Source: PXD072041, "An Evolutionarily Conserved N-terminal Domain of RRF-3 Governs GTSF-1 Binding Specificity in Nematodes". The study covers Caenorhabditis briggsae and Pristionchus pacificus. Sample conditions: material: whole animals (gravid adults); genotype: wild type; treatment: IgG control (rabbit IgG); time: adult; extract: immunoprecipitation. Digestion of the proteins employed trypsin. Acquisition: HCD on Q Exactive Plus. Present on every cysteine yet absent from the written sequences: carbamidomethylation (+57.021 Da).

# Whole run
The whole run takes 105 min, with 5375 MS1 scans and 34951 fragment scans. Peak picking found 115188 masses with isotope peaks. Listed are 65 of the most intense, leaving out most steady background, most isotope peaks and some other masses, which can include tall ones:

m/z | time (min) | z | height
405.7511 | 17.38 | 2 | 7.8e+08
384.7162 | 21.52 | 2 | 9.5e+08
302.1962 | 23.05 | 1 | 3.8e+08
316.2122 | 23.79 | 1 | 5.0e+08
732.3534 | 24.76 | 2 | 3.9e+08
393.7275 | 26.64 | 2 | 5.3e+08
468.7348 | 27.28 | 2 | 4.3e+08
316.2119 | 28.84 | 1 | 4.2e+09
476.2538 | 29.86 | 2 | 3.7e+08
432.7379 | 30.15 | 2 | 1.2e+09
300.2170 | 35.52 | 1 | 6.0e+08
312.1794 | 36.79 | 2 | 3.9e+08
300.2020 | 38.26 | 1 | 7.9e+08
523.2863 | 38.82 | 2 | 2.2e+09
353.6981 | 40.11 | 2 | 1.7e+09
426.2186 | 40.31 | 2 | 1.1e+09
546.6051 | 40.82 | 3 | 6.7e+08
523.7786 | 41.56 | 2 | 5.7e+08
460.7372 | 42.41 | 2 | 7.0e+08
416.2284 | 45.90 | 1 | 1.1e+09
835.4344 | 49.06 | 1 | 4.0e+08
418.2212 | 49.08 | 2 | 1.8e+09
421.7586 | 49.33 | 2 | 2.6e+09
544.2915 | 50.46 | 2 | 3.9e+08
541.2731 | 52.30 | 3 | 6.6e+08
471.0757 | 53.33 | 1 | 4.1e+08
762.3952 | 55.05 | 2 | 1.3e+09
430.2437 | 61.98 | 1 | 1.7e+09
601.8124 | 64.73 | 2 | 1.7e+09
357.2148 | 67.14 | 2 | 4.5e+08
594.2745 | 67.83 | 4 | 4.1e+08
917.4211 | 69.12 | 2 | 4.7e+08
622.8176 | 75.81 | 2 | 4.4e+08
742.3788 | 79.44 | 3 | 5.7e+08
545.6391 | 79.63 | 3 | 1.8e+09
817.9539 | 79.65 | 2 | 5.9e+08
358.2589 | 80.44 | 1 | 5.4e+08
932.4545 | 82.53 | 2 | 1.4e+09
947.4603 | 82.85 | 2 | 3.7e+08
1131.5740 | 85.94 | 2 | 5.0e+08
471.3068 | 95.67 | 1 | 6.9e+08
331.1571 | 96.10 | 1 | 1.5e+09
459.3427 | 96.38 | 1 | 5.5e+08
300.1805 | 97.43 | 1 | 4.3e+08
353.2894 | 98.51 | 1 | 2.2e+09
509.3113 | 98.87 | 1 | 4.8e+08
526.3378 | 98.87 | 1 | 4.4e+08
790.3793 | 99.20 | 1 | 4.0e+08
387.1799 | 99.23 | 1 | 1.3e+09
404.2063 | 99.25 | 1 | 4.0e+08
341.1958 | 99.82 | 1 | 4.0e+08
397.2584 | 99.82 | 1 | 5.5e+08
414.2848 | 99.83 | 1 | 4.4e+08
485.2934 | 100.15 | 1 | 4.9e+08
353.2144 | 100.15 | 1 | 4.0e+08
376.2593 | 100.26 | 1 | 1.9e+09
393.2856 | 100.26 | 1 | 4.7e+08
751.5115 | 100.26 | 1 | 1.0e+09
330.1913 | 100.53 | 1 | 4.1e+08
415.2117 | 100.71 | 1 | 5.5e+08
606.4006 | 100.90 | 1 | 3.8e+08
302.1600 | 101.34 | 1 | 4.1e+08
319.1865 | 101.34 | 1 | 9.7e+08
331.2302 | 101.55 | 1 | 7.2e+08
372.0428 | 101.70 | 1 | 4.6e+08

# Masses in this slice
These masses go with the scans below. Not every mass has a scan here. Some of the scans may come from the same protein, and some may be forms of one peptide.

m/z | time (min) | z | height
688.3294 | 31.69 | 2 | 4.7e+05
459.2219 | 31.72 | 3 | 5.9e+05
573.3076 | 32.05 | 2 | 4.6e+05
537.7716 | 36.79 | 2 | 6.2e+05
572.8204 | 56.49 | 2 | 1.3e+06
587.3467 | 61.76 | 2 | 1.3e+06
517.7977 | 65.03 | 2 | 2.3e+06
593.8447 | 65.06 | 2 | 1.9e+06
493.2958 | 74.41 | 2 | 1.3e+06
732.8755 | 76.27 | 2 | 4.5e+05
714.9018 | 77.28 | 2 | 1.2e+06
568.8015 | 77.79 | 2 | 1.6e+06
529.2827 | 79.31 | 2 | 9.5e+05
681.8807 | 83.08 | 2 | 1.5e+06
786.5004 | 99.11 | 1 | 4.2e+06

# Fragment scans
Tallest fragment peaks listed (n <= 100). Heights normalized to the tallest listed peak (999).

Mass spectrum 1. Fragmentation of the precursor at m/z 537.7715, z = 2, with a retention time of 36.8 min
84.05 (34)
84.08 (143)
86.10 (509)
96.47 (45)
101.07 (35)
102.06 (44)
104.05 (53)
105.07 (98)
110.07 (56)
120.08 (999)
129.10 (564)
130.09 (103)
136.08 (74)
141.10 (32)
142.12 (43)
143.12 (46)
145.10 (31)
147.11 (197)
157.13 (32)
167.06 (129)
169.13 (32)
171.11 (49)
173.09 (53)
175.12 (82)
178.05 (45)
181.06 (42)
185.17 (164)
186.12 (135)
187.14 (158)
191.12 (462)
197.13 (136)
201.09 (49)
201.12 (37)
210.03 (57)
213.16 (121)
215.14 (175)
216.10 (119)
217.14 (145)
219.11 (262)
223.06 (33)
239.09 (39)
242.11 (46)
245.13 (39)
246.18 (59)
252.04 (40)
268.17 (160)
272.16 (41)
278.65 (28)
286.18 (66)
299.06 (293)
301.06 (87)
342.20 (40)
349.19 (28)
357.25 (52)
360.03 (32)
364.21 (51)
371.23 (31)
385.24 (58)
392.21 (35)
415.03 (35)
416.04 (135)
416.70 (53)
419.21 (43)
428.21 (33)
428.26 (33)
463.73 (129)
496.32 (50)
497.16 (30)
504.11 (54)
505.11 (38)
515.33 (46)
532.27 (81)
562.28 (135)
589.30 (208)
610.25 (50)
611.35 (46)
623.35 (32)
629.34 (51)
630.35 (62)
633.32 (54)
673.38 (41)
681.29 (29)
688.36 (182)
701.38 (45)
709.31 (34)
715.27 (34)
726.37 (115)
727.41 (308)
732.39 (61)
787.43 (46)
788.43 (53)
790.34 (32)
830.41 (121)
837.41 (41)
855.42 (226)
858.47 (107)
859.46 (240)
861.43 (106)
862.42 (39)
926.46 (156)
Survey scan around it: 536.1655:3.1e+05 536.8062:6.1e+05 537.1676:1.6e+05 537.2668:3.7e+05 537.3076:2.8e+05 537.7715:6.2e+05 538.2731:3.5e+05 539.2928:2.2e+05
Candidates:
- FAEDDHIVK selected as M+1 - 99%
Protein: U5 small nuclear ribonucleoprotein 200 kDa helicase (WBGene00276775, A0A8R1UUD4, Pristionchus pacificus)
Fragment ions: E-H2O immonium (84.05), K-NH3 immonium (84.08), L/I immonium (86.10), E immonium (102.06), H immonium (110.07), F immonium (120.08), y1-H2O (129.10), y1-NH3 (130.09), y1 (147.11), a2 (191.12), b2 (219.11), y2 (246.18), y7-H2O++ (419.21), y7++ (428.21), y8++ (463.73), y4 (496.32), EDDH internal (497.16), y5 (611.35), b6 (715.27), y6 (726.37), y7-H2O (837.41), y7 (855.42), y8 (926.46)

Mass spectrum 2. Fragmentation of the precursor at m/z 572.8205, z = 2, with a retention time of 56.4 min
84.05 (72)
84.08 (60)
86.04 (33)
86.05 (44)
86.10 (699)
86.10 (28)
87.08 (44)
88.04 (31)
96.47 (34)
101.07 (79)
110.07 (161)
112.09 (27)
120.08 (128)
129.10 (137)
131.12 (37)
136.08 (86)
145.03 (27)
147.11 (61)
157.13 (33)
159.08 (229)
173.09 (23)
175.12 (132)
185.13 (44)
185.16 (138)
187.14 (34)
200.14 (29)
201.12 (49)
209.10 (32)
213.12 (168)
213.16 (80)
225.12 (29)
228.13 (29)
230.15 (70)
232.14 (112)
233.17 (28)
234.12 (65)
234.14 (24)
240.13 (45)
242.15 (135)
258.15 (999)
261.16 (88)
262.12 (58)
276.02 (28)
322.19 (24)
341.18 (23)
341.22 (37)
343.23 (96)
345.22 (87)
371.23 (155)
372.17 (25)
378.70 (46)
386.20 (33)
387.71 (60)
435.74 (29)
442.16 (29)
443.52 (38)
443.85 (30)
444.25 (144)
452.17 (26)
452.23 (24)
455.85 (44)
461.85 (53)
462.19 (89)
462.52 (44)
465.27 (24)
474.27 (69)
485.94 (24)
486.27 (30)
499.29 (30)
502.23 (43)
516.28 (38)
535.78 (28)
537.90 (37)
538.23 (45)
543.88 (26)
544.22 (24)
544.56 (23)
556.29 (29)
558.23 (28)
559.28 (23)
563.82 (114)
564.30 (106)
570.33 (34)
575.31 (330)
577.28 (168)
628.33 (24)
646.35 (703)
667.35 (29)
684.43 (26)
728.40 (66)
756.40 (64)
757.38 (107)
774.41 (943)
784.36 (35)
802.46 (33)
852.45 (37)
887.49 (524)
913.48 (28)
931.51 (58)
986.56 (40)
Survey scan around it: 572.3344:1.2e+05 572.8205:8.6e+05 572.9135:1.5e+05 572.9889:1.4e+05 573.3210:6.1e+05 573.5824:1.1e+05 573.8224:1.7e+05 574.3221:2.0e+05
Candidates:
- TGVIQATELGR - 99%
Protein: U5 small nuclear ribonucleoprotein 200 kDa helicase (WBGene00276775, A0A8R1UUD4, Pristionchus pacificus)
Fragment ions: E-H2O immonium (84.05), L/I immonium (86.10), Q immonium (101.07), R-NH3 immonium (112.09), b2 (159.08), AT internal (173.09), y1 (175.12), VI-CO internal (185.16), VI internal (213.16), a3 (230.15), y2 (232.14), b3-H2O (240.13), IQ internal (242.15), b3 (258.15), VIQ internal (341.22), a4 (343.23), y3 (345.22), b4 (371.23), y7-H2O++ (378.70), y7++ (387.71), y8-NH3++ (435.74), y8++ (444.25), y4 (474.27), b5 (499.29), prec-H2O++ (563.82), b6 (570.33), y5 (575.31), y6-H2O (628.33), y6 (646.35), y7-H2O (756.40), y7-NH3 (757.38), y7 (774.41), y8 (887.49), y9 (986.56)

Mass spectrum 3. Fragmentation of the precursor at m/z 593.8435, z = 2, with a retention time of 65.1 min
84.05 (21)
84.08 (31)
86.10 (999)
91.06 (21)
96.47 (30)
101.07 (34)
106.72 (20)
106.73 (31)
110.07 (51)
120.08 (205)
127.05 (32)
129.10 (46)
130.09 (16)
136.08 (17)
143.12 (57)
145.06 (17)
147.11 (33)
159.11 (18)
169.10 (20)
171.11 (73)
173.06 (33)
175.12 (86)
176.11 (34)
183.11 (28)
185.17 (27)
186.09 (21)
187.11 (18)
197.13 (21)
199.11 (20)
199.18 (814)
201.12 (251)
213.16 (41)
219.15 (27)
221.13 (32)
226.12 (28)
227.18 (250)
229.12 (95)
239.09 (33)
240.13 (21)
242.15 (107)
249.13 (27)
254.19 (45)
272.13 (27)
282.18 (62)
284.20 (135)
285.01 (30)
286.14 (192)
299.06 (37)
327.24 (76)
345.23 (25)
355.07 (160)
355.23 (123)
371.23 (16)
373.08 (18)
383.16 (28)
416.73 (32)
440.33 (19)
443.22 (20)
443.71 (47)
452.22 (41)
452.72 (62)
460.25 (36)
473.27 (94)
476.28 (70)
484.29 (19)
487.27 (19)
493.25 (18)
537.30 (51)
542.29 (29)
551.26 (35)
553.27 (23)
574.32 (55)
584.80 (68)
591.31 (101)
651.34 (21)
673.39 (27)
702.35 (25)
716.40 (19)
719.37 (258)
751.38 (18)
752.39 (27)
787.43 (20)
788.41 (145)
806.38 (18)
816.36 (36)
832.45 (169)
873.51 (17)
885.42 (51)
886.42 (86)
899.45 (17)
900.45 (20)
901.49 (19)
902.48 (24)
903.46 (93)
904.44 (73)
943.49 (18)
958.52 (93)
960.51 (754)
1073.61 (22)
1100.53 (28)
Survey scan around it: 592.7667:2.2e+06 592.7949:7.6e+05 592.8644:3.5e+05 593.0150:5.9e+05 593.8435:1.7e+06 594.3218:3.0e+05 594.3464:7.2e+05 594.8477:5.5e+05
Candidates:
- LIGAIQDSTLR - 99%
Protein: U5 small nuclear ribonucleoprotein 200 kDa helicase (WBGene00276775, A0A8R1UUD4, Pristionchus pacificus)
Fragment ions: Q-NH3 immonium (84.05), L/I immonium (86.10), Q immonium (101.07), IG-CO internal (143.12), IG internal (171.11), y1 (175.12), a2 (199.18), b2 (227.18), IQ internal (242.15), b3 (284.20), a4 (327.24), b4 (355.23), y7++ (416.73), y4 (476.28), y10++ (537.30), y5 (591.31), y6 (719.37), y7 (832.45), y9-NH3 (943.49), y9 (960.51)

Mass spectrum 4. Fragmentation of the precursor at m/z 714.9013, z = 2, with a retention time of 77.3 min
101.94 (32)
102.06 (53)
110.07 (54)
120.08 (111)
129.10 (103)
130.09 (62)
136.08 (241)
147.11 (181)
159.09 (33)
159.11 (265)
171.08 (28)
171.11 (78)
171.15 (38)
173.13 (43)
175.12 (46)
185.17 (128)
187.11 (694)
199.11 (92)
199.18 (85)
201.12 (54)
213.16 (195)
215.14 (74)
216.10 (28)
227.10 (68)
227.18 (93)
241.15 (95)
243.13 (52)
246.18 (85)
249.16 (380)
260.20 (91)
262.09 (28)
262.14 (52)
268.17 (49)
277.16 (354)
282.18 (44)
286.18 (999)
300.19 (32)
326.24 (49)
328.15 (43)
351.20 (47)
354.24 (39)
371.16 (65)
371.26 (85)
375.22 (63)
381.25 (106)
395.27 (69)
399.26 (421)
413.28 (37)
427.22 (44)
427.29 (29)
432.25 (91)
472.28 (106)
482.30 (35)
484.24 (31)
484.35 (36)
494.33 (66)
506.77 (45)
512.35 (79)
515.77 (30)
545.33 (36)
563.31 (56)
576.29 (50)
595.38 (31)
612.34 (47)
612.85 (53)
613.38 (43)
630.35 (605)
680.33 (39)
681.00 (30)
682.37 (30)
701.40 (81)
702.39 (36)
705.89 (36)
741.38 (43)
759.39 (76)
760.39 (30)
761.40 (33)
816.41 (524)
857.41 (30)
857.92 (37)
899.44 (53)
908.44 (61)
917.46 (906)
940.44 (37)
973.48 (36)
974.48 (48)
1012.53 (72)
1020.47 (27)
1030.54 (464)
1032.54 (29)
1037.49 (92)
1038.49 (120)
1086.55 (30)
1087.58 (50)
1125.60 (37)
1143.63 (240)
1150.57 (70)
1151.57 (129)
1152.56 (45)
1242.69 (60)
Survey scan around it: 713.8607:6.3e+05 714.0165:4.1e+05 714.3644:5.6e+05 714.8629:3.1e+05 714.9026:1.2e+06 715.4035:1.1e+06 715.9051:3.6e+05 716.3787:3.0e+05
Candidates:
- SVVLLTGEPGTDLK - 99%
Protein: U5 small nuclear ribonucleoprotein 200 kDa helicase (WBGene00276775, A0A8R1UUD4, Pristionchus pacificus)
Fragment ions: E immonium (102.06), y1-H2O (129.10), y1-NH3 (130.09), y1 (147.11), a2 (159.11), VL-CO internal (185.17), b2 (187.11), EP-CO internal (199.11), LL-CO internal (199.18), VL internal (213.16), LT internal (215.14), EP internal (227.10), LL internal (227.18), y2 (260.20), b3-H2O (268.17), b3 (286.18), VLL internal (326.24), PGTD internal (371.16), a4 (371.26), y3 (375.22), b4-H2O (381.25), b4 (399.26), VLLT internal (427.29), PGTDL internal (484.24), a5 (484.35), b5-H2O (494.33), y10-H2O++ (506.77), b5 (512.35), y10++ (515.77), y11-H2O++ (563.31), b6-H2O (595.38), y6-H2O (612.34), y12-H2O++ (612.85), y6 (630.35), prec-H2O++ (705.89), y7-H2O (741.38), y7 (759.39), y8 (816.41), y9-H2O (899.44), y9 (917.46), y10-H2O (1012.53), y10 (1030.54), y11 (1143.63), y12 (1242.69)

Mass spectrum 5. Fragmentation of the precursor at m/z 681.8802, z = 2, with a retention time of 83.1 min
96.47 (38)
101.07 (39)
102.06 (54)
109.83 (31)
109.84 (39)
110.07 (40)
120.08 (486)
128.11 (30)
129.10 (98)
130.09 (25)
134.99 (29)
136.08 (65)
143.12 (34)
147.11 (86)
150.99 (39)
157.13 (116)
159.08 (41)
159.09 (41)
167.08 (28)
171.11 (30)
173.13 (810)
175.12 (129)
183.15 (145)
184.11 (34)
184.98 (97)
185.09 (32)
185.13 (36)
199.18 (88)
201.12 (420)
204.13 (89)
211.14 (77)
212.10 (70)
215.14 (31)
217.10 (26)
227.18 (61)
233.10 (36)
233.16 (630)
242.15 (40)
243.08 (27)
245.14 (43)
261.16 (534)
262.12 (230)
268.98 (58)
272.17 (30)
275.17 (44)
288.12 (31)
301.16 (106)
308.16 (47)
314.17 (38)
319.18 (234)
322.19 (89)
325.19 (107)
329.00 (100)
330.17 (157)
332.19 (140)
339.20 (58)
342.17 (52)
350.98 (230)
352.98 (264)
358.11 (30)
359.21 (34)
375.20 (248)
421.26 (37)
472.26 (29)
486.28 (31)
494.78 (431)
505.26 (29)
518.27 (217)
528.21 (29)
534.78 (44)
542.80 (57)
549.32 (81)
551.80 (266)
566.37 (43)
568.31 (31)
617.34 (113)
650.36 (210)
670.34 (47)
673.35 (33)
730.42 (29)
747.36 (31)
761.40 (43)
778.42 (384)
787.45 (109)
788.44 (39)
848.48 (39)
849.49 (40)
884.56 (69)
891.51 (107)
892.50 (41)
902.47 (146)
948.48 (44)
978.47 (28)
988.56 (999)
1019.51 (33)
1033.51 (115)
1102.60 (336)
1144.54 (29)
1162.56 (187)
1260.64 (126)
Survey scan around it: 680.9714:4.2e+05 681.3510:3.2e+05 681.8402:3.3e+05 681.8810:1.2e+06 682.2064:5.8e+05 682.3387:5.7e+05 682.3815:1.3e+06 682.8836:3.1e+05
Candidates:
- LFNPIQTQVFR - 99%
Protein: U5 small nuclear ribonucleoprotein 200 kDa helicase (WBGene00276775, A0A8R1UUD4, Pristionchus pacificus)
Fragment ions: Q immonium (101.07), F immonium (120.08), y1 (175.12), PI-CO internal (183.15), NP-CO internal (184.11), PI internal (211.14), NP internal (212.10), a2 (233.16), IQ internal (242.15), b2 (261.16), FN internal (262.12), y2 (322.19), NPI internal (325.19), PIQ internal (339.20), b3 (375.20), y3 (421.26), b4 (472.26), y8++ (494.78), y9-H2O++ (542.80), y4 (549.32), y9++ (551.80), b5-NH3 (568.31), y5 (650.36), y6-NH3 (761.40), y6 (778.42), y7 (891.51), y8 (988.56), y9 (1102.60)

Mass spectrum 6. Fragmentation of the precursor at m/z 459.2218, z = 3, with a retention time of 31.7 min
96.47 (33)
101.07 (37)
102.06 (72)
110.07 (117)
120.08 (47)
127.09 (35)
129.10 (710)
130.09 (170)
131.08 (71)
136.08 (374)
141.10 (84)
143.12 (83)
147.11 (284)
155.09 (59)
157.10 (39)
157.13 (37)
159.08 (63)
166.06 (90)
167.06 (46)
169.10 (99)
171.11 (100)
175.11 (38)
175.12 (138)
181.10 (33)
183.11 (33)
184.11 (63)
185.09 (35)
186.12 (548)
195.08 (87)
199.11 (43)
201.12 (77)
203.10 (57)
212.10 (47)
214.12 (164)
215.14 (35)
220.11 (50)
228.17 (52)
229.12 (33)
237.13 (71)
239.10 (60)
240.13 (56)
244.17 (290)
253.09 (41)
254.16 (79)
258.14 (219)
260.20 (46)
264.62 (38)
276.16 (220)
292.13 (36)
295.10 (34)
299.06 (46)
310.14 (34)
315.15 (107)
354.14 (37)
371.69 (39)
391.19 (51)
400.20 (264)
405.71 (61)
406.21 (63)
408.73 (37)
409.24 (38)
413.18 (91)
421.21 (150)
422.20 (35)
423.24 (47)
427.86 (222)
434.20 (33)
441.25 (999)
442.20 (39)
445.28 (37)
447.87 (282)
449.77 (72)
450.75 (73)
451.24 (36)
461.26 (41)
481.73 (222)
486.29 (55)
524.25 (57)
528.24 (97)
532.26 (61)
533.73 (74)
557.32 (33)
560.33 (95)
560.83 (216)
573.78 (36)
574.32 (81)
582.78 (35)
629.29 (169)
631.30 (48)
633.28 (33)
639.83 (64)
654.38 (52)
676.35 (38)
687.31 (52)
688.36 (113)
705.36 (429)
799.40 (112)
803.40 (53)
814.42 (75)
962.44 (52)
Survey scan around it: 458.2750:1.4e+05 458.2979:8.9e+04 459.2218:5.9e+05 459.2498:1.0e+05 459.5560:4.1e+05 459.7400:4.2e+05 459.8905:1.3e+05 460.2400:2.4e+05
Candidates:
- NPTTYGITHDEK - 99%
Protein: U5 small nuclear ribonucleoprotein 200 kDa helicase (WBGene00276775, A0A8R1UUD4, Pristionchus pacificus)
Fragment ions: E immonium (102.06), H immonium (110.07), y1-H2O (129.10), y1-NH3 (130.09), Y immonium (136.08), y1 (147.11), a2 (184.11), b2-NH3 (195.08), b2 (212.10), y2-H2O (258.14), y4++ (264.62), y2 (276.16), y5++ (315.15), THD internal (354.14), y6++ (371.69), y3 (391.19), y7++ (400.20), y11+++ (421.21), y8++ (481.73), y4 (528.24), y9++ (532.26), y10-H2O++ (573.78), y10++ (582.78), y5 (629.29), y11++ (631.30), y7 (799.40)

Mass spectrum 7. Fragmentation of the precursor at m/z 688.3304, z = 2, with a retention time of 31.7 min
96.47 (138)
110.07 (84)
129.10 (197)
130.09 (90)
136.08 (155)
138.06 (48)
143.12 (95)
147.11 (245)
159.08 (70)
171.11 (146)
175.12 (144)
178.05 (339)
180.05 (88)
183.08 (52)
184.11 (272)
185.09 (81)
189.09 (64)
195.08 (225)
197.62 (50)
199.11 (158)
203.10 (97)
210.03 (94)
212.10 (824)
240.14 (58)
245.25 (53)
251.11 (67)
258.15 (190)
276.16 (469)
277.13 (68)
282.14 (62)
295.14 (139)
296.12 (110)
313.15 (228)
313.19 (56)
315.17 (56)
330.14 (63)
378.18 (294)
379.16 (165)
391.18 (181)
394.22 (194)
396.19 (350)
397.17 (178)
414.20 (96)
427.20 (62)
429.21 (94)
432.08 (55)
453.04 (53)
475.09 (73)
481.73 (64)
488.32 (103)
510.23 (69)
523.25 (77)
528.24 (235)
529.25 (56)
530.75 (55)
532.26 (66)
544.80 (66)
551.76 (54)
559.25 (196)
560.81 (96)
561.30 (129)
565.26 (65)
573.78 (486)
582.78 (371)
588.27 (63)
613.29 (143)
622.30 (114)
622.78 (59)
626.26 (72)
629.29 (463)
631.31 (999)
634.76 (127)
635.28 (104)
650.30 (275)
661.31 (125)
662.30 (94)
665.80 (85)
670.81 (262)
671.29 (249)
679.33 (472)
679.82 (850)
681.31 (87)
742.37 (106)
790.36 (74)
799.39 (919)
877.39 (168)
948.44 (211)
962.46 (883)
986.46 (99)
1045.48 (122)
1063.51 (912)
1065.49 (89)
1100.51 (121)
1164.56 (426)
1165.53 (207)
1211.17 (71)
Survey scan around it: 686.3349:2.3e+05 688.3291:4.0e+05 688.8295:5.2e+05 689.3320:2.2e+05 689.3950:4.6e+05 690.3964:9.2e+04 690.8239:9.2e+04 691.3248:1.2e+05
Same neutral mass as scan 6, in a different charge state and at about the same time. Recurring here: scan 6's y3, y4, y5, y7, y8++, y9++, y10++ and y11++.
Candidates:
- NPTTYGITHDEK - 99%
Protein: U5 small nuclear ribonucleoprotein 200 kDa helicase (WBGene00276775, A0A8R1UUD4, Pristionchus pacificus)
Fragment ions: H immonium (110.07), y1-H2O (129.10), y1-NH3 (130.09), Y immonium (136.08), GI-CO internal (143.12), y1 (147.11), GI internal (171.11), a2 (184.11), TT-H2O internal (185.09), b2-NH3 (195.08), PT internal (199.11), TT internal (203.10), b2 (212.10), y2-H2O (258.15), y2 (276.16), b3-H2O (295.14), b3-NH3 (296.12), b3 (313.15), y3 (391.18), b4-H2O (396.19), b4-NH3 (397.17), b4 (414.20), y8++ (481.73), y4-H2O (510.23), y9-H2O++ (523.25), y4 (528.24), y9++ (532.26), b5-H2O (559.25), y10-H2O++ (573.78), y10++ (582.78), y11-H2O++ (622.30), y5 (629.29), y11++ (631.31), prec-H2O++ (679.33), prec-NH3++ (679.82), y6 (742.37), y7 (799.39), y8 (962.46), y9 (1063.51), b10 (1100.51), y10 (1164.56)

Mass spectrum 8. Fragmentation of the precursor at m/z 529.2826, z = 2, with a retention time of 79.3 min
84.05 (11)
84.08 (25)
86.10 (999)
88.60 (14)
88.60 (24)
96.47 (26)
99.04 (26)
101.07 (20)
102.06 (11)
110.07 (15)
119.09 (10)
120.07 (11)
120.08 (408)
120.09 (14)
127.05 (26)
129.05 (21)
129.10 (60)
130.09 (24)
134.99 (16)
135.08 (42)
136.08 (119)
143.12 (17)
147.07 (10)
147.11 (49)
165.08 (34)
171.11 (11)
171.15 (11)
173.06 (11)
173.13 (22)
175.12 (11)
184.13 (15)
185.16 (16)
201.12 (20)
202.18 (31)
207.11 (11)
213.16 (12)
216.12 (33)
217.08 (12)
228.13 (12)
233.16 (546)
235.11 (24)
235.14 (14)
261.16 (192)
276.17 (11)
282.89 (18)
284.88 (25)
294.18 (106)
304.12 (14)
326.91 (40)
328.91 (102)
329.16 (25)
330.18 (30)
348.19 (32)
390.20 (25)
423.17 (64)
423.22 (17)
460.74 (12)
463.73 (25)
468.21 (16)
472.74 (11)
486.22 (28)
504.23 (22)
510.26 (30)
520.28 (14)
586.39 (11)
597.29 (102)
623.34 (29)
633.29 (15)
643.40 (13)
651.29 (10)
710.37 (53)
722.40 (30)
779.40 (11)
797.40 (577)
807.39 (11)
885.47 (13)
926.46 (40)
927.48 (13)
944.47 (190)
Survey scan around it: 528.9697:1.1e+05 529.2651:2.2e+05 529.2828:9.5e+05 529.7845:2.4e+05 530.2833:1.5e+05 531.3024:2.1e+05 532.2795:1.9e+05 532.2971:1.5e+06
Candidates:
- IFSLSSEFK - 99%
Protein: U5 small nuclear ribonucleoprotein 200 kDa helicase (WBGene00276775, A0A8R1UUD4, Pristionchus pacificus)
Fragment ions: E-H2O immonium (84.05), K-NH3 immonium (84.08), L/I immonium (86.10), E immonium (102.06), F immonium (120.08), y1-H2O (129.10), y1-NH3 (130.09), y1 (147.11), SL-CO internal (173.13), SL internal (201.12), FS-CO internal (207.11), SE internal (217.08), a2 (233.16), FS internal (235.11), b2 (261.16), y2-H2O (276.17), y2 (294.18), SSE internal (304.12), b3-H2O (330.18), b3 (348.19), y7-H2O++ (390.20), y3 (423.22), y8-H2O++ (463.73), y8++ (472.74), y4 (510.26), prec-H2O++ (520.28), y5 (597.29), y6 (710.37), y7-H2O (779.40), y7 (797.40), y8-H2O (926.46), y8 (944.47)

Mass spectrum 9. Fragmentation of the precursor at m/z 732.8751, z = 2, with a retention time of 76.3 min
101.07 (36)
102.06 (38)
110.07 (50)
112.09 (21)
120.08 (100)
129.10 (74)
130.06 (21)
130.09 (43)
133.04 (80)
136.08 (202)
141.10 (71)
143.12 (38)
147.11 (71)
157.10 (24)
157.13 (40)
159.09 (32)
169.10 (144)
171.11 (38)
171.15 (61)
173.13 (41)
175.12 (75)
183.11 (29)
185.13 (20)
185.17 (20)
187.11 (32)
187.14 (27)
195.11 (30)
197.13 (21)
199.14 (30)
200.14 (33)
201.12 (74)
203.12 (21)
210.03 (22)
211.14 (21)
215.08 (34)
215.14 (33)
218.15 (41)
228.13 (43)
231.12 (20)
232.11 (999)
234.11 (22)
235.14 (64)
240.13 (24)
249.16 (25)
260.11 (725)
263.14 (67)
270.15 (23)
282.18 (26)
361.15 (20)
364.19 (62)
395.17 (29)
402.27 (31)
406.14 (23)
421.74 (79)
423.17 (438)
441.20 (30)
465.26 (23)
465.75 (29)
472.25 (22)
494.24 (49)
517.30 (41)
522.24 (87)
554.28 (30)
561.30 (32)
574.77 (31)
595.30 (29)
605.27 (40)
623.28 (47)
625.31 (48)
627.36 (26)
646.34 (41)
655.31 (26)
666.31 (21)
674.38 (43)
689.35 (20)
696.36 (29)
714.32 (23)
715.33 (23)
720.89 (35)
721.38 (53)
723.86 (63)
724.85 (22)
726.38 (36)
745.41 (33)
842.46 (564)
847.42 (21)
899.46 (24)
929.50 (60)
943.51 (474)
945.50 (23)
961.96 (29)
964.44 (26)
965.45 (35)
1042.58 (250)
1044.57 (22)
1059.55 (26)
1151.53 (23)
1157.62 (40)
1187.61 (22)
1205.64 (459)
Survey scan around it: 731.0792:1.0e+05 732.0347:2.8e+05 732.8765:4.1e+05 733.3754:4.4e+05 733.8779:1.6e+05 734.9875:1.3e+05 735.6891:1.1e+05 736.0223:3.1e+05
Candidates:
- CVYVTPVEDLAAK - 99%
Protein: U5 small nuclear ribonucleoprotein 200 kDa helicase (WBGene00276775, A0A8R1UUD4, Pristionchus pacificus)
Fragment ions: E immonium (102.06), y1-H2O (129.10), y1-NH3 (130.09), a1 (133.04), Y immonium (136.08), y1 (147.11), LA-CO internal (157.13), LA internal (185.13), PV internal (197.13), y2-H2O (200.14), y2-NH3 (201.12), y2 (218.15), a2 (232.11), VY-CO internal (235.14), b2 (260.11), VY internal (263.14), YVT internal (364.19), a3 (395.17), y4 (402.27), y8++ (421.74), b3 (423.17), PVED internal (441.20), y9++ (472.25), a4 (494.24), y5 (517.30), b4 (522.24), PVEDL internal (554.28), a5 (595.30), b5-H2O (605.27), b5 (623.28), y6 (646.34), prec-H2O++ (723.86), y7 (745.41), y8 (842.46), y9 (943.51), y10 (1042.58), y11 (1205.64)

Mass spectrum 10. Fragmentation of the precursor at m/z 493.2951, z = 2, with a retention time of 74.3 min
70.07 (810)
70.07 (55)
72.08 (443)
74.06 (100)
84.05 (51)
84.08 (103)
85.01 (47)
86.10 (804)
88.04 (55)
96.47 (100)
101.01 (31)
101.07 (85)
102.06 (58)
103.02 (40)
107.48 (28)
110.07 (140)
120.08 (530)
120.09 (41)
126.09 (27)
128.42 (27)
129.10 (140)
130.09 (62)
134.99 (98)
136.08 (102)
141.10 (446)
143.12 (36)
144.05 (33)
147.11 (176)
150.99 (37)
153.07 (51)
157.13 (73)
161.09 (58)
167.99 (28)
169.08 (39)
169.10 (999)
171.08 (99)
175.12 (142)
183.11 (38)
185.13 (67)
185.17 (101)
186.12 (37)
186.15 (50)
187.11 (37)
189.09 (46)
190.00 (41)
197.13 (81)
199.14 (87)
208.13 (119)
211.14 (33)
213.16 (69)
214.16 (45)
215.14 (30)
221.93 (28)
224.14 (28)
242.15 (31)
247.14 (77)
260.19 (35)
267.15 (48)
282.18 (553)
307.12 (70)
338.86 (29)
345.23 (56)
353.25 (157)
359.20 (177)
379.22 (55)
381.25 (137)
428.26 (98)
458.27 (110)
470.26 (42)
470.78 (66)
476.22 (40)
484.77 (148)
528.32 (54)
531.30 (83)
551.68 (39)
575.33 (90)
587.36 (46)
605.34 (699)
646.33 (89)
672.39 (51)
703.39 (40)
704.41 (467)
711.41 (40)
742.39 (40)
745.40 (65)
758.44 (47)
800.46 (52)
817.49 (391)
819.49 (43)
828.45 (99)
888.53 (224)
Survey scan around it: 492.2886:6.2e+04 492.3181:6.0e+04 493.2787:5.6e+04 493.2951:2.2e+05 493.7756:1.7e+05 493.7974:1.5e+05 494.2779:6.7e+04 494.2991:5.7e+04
Candidates:
- PALVFVPSR - 99%
Protein: U5 small nuclear ribonucleoprotein 200 kDa helicase (WBGene00276775, A0A8R1UUD4, Pristionchus pacificus)
Fragment ions: P immonium (70.07), V immonium (72.08), L/I immonium (86.10), F immonium (120.08), a2 (141.10), AL-CO internal (157.13), b2 (169.10), y1 (175.12), AL internal (185.13), LV-CO internal (185.17), VP internal (197.13), LV internal (213.16), VF internal (247.14), b3 (282.18), a4 (353.25), y3 (359.20), b4 (381.25), y4 (458.27), b5 (528.32), y5 (605.34), y6 (704.41), y7-NH3 (800.46), y7 (817.49), y8 (888.53)

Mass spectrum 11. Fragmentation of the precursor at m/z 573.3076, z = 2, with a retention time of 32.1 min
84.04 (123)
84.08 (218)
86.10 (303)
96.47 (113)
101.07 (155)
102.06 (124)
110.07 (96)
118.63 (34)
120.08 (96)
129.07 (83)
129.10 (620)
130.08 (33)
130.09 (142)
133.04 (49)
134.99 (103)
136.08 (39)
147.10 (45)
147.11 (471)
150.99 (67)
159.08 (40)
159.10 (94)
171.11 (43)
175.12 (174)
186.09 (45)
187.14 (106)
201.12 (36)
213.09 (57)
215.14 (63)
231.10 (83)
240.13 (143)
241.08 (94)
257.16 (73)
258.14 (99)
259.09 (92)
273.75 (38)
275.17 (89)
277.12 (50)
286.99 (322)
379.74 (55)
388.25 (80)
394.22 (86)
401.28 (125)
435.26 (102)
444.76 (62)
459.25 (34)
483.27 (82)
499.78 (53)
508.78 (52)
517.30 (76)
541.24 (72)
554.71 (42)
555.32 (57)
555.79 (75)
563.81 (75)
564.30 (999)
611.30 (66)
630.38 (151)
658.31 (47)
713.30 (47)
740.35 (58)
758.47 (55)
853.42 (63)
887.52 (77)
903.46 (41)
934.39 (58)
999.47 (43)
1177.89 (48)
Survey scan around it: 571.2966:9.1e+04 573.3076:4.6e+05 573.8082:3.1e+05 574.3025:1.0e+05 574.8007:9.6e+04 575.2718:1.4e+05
Candidates:
- EEEKIELQK - 99%
Protein: U5 small nuclear ribonucleoprotein 200 kDa helicase (WBGene00276775, A0A8R1UUD4, Pristionchus pacificus)
Fragment ions: E-H2O immonium (84.04), K-NH3 immonium (84.08), L/I immonium (86.10), Q immonium (101.07), a1 (102.06), y1-H2O (129.10), y1-NH3 (130.09), y1 (147.11), a2 (231.10), b2-H2O (241.08), y2-H2O (257.16), y2-NH3 (258.14), b2 (259.09), y2 (275.17), y6++ (379.74), y3 (388.25), y7-H2O++ (435.26), y8-H2O++ (499.78), y8++ (508.78), y4 (517.30), prec-H2O++ (564.30), b5-H2O (611.30), y5 (630.38), b6-H2O (740.35), y6 (758.47), b7-H2O (853.42), y7 (887.52)

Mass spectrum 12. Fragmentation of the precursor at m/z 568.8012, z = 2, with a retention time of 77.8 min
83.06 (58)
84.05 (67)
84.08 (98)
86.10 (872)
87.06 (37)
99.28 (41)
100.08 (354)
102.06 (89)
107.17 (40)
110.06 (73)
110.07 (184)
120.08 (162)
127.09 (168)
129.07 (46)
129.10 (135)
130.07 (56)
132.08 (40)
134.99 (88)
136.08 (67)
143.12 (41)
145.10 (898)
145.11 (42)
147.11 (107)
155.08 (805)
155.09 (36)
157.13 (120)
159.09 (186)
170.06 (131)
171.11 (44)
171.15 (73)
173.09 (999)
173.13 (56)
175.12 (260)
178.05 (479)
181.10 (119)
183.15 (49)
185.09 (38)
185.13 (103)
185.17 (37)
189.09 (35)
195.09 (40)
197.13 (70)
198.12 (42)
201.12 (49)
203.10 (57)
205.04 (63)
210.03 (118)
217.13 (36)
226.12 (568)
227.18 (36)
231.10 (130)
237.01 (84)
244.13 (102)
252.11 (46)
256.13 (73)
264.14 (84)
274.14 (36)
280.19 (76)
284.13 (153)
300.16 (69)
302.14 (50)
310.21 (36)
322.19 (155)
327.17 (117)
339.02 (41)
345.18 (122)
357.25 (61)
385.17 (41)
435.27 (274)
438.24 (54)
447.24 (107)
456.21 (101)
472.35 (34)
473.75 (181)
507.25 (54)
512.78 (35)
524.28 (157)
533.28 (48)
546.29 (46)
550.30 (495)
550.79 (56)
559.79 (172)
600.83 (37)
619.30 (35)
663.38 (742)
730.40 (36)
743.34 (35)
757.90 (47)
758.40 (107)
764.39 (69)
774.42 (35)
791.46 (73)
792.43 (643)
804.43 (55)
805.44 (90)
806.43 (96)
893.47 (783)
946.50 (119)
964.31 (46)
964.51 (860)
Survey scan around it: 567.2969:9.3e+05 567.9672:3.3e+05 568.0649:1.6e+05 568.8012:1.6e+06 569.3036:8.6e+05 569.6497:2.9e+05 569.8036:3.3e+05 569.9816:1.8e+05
Candidates:
- ATATEIDLFR - 99%
Protein: U5 small nuclear ribonucleoprotein 200 kDa helicase (WBGene00276775, A0A8R1UUD4, Pristionchus pacificus)
Fragment ions: E-H2O immonium (84.05), L/I immonium (86.10), E immonium (102.06), F immonium (120.08), a2 (145.10), b2-H2O (155.08), b2 (173.09), y1 (175.12), TE-CO internal (203.10), b3-H2O (226.12), TE internal (231.10), b3 (244.13), TAT-H2O internal (256.13), TAT internal (274.14), ATE-H2O internal (284.13), ATE internal (302.14), y2 (322.19), b4-H2O (327.17), b4 (345.18), y3 (435.27), y7-H2O++ (438.24), y7++ (447.24), b5-H2O (456.21), y8-H2O++ (473.75), y9-H2O++ (524.28), y9++ (533.28), y4 (550.30), prec-H2O++ (559.79), y5 (663.38), y6-H2O (774.42), y6 (792.43), y7 (893.47), y8-H2O (946.50), y8 (964.51)

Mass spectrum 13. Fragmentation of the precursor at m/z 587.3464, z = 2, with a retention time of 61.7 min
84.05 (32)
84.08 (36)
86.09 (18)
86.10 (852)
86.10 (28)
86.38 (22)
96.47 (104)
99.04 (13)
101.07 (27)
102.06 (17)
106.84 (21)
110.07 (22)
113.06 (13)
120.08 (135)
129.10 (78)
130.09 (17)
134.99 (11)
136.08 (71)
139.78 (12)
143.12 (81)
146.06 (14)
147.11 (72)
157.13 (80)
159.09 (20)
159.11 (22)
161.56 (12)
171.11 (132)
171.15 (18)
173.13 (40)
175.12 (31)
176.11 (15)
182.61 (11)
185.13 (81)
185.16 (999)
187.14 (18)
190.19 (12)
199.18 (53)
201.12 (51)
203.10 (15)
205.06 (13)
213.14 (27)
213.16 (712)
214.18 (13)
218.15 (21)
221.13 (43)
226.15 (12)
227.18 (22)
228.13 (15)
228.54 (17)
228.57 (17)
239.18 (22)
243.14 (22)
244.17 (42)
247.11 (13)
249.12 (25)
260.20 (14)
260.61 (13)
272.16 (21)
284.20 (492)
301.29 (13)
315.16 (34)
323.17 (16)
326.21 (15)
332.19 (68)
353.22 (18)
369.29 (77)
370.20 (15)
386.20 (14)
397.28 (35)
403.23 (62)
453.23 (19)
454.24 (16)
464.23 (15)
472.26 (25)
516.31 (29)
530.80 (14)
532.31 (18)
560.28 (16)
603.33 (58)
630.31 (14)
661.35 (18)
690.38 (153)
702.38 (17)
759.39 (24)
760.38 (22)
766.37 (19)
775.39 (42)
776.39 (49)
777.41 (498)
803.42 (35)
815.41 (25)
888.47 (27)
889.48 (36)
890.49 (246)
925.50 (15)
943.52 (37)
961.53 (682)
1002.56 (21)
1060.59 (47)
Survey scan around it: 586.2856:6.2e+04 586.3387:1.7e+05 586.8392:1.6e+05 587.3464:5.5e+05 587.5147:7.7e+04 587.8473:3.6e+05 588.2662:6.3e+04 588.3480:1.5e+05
Candidates:
- IVALSSSLANAK - 99%
Protein: U5 small nuclear ribonucleoprotein 200 kDa helicase (WBGene00276775, A0A8R1UUD4, Pristionchus pacificus)
Fragment ions: K-NH3 immonium (84.08), L/I immonium (86.10), y1-H2O (129.10), y1-NH3 (130.09), VA-CO internal (143.12), y1 (147.11), AL-CO internal (157.13), VA internal (171.11), AL internal (185.13), a2 (185.16), y2-NH3 (201.12), b2 (213.16), y2 (218.15), ALS internal (272.16), b3 (284.20), y3-NH3 (315.16), y3 (332.19), a4 (369.29), y4-NH3 (386.20), b4 (397.28), y4 (403.23), y10-H2O++ (472.26), y5 (516.31), y11++ (530.80), y7 (690.38), y8-H2O (759.39), y8-NH3 (760.38), y8 (777.41), y9 (890.49), y10-H2O (943.52), y10 (961.53), y11 (1060.59)

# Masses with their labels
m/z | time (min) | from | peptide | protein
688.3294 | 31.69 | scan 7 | NPTTYGITHDEK | U5 small nuclear ribonucleoprotein 200 kDa helicase (A0A8R1UUD4)
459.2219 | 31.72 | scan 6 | NPTTYGITHDEK | U5 small nuclear ribonucleoprotein 200 kDa helicase (A0A8R1UUD4)
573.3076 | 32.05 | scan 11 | EEEKIELQK | U5 small nuclear ribonucleoprotein 200 kDa helicase (A0A8R1UUD4)
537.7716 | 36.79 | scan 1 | FAEDDHIVK selected as M+1 | U5 small nuclear ribonucleoprotein 200 kDa helicase (A0A8R1UUD4)
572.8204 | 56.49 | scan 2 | TGVIQATELGR | U5 small nuclear ribonucleoprotein 200 kDa helicase (A0A8R1UUD4)
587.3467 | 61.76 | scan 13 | IVALSSSLANAK | U5 small nuclear ribonucleoprotein 200 kDa helicase (A0A8R1UUD4)
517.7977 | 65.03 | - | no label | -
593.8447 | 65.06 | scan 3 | LIGAIQDSTLR | U5 small nuclear ribonucleoprotein 200 kDa helicase (A0A8R1UUD4)
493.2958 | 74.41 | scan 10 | PALVFVPSR | U5 small nuclear ribonucleoprotein 200 kDa helicase (A0A8R1UUD4)
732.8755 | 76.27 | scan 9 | CVYVTPVEDLAAK | U5 small nuclear ribonucleoprotein 200 kDa helicase (A0A8R1UUD4)
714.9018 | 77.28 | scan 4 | SVVLLTGEPGTDLK | U5 small nuclear ribonucleoprotein 200 kDa helicase (A0A8R1UUD4)
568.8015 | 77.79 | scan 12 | ATATEIDLFR | U5 small nuclear ribonucleoprotein 200 kDa helicase (A0A8R1UUD4)
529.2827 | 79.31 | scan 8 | IFSLSSEFK | U5 small nuclear ribonucleoprotein 200 kDa helicase (A0A8R1UUD4)
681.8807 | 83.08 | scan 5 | LFNPIQTQVFR | U5 small nuclear ribonucleoprotein 200 kDa helicase (A0A8R1UUD4)
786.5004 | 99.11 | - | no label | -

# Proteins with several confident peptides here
- Scans 1, 2, 3, 4, 5, 6, 7, 8, 9, 10, 11, 12 and 13: 12 peptides of U5 small nuclear ribonucleoprotein 200 kDa helicase (WBGene00276775, A0A8R1UUD4, Pristionchus pacificus). These scans cover residues 941-952, 985-995, 1016-1034, 1040-1048, 1254-1262, 1337-1347, 1386-1398, 1414-1427, 1497-1508, 1571-1579 and 1615-1625 of its 2158 residues.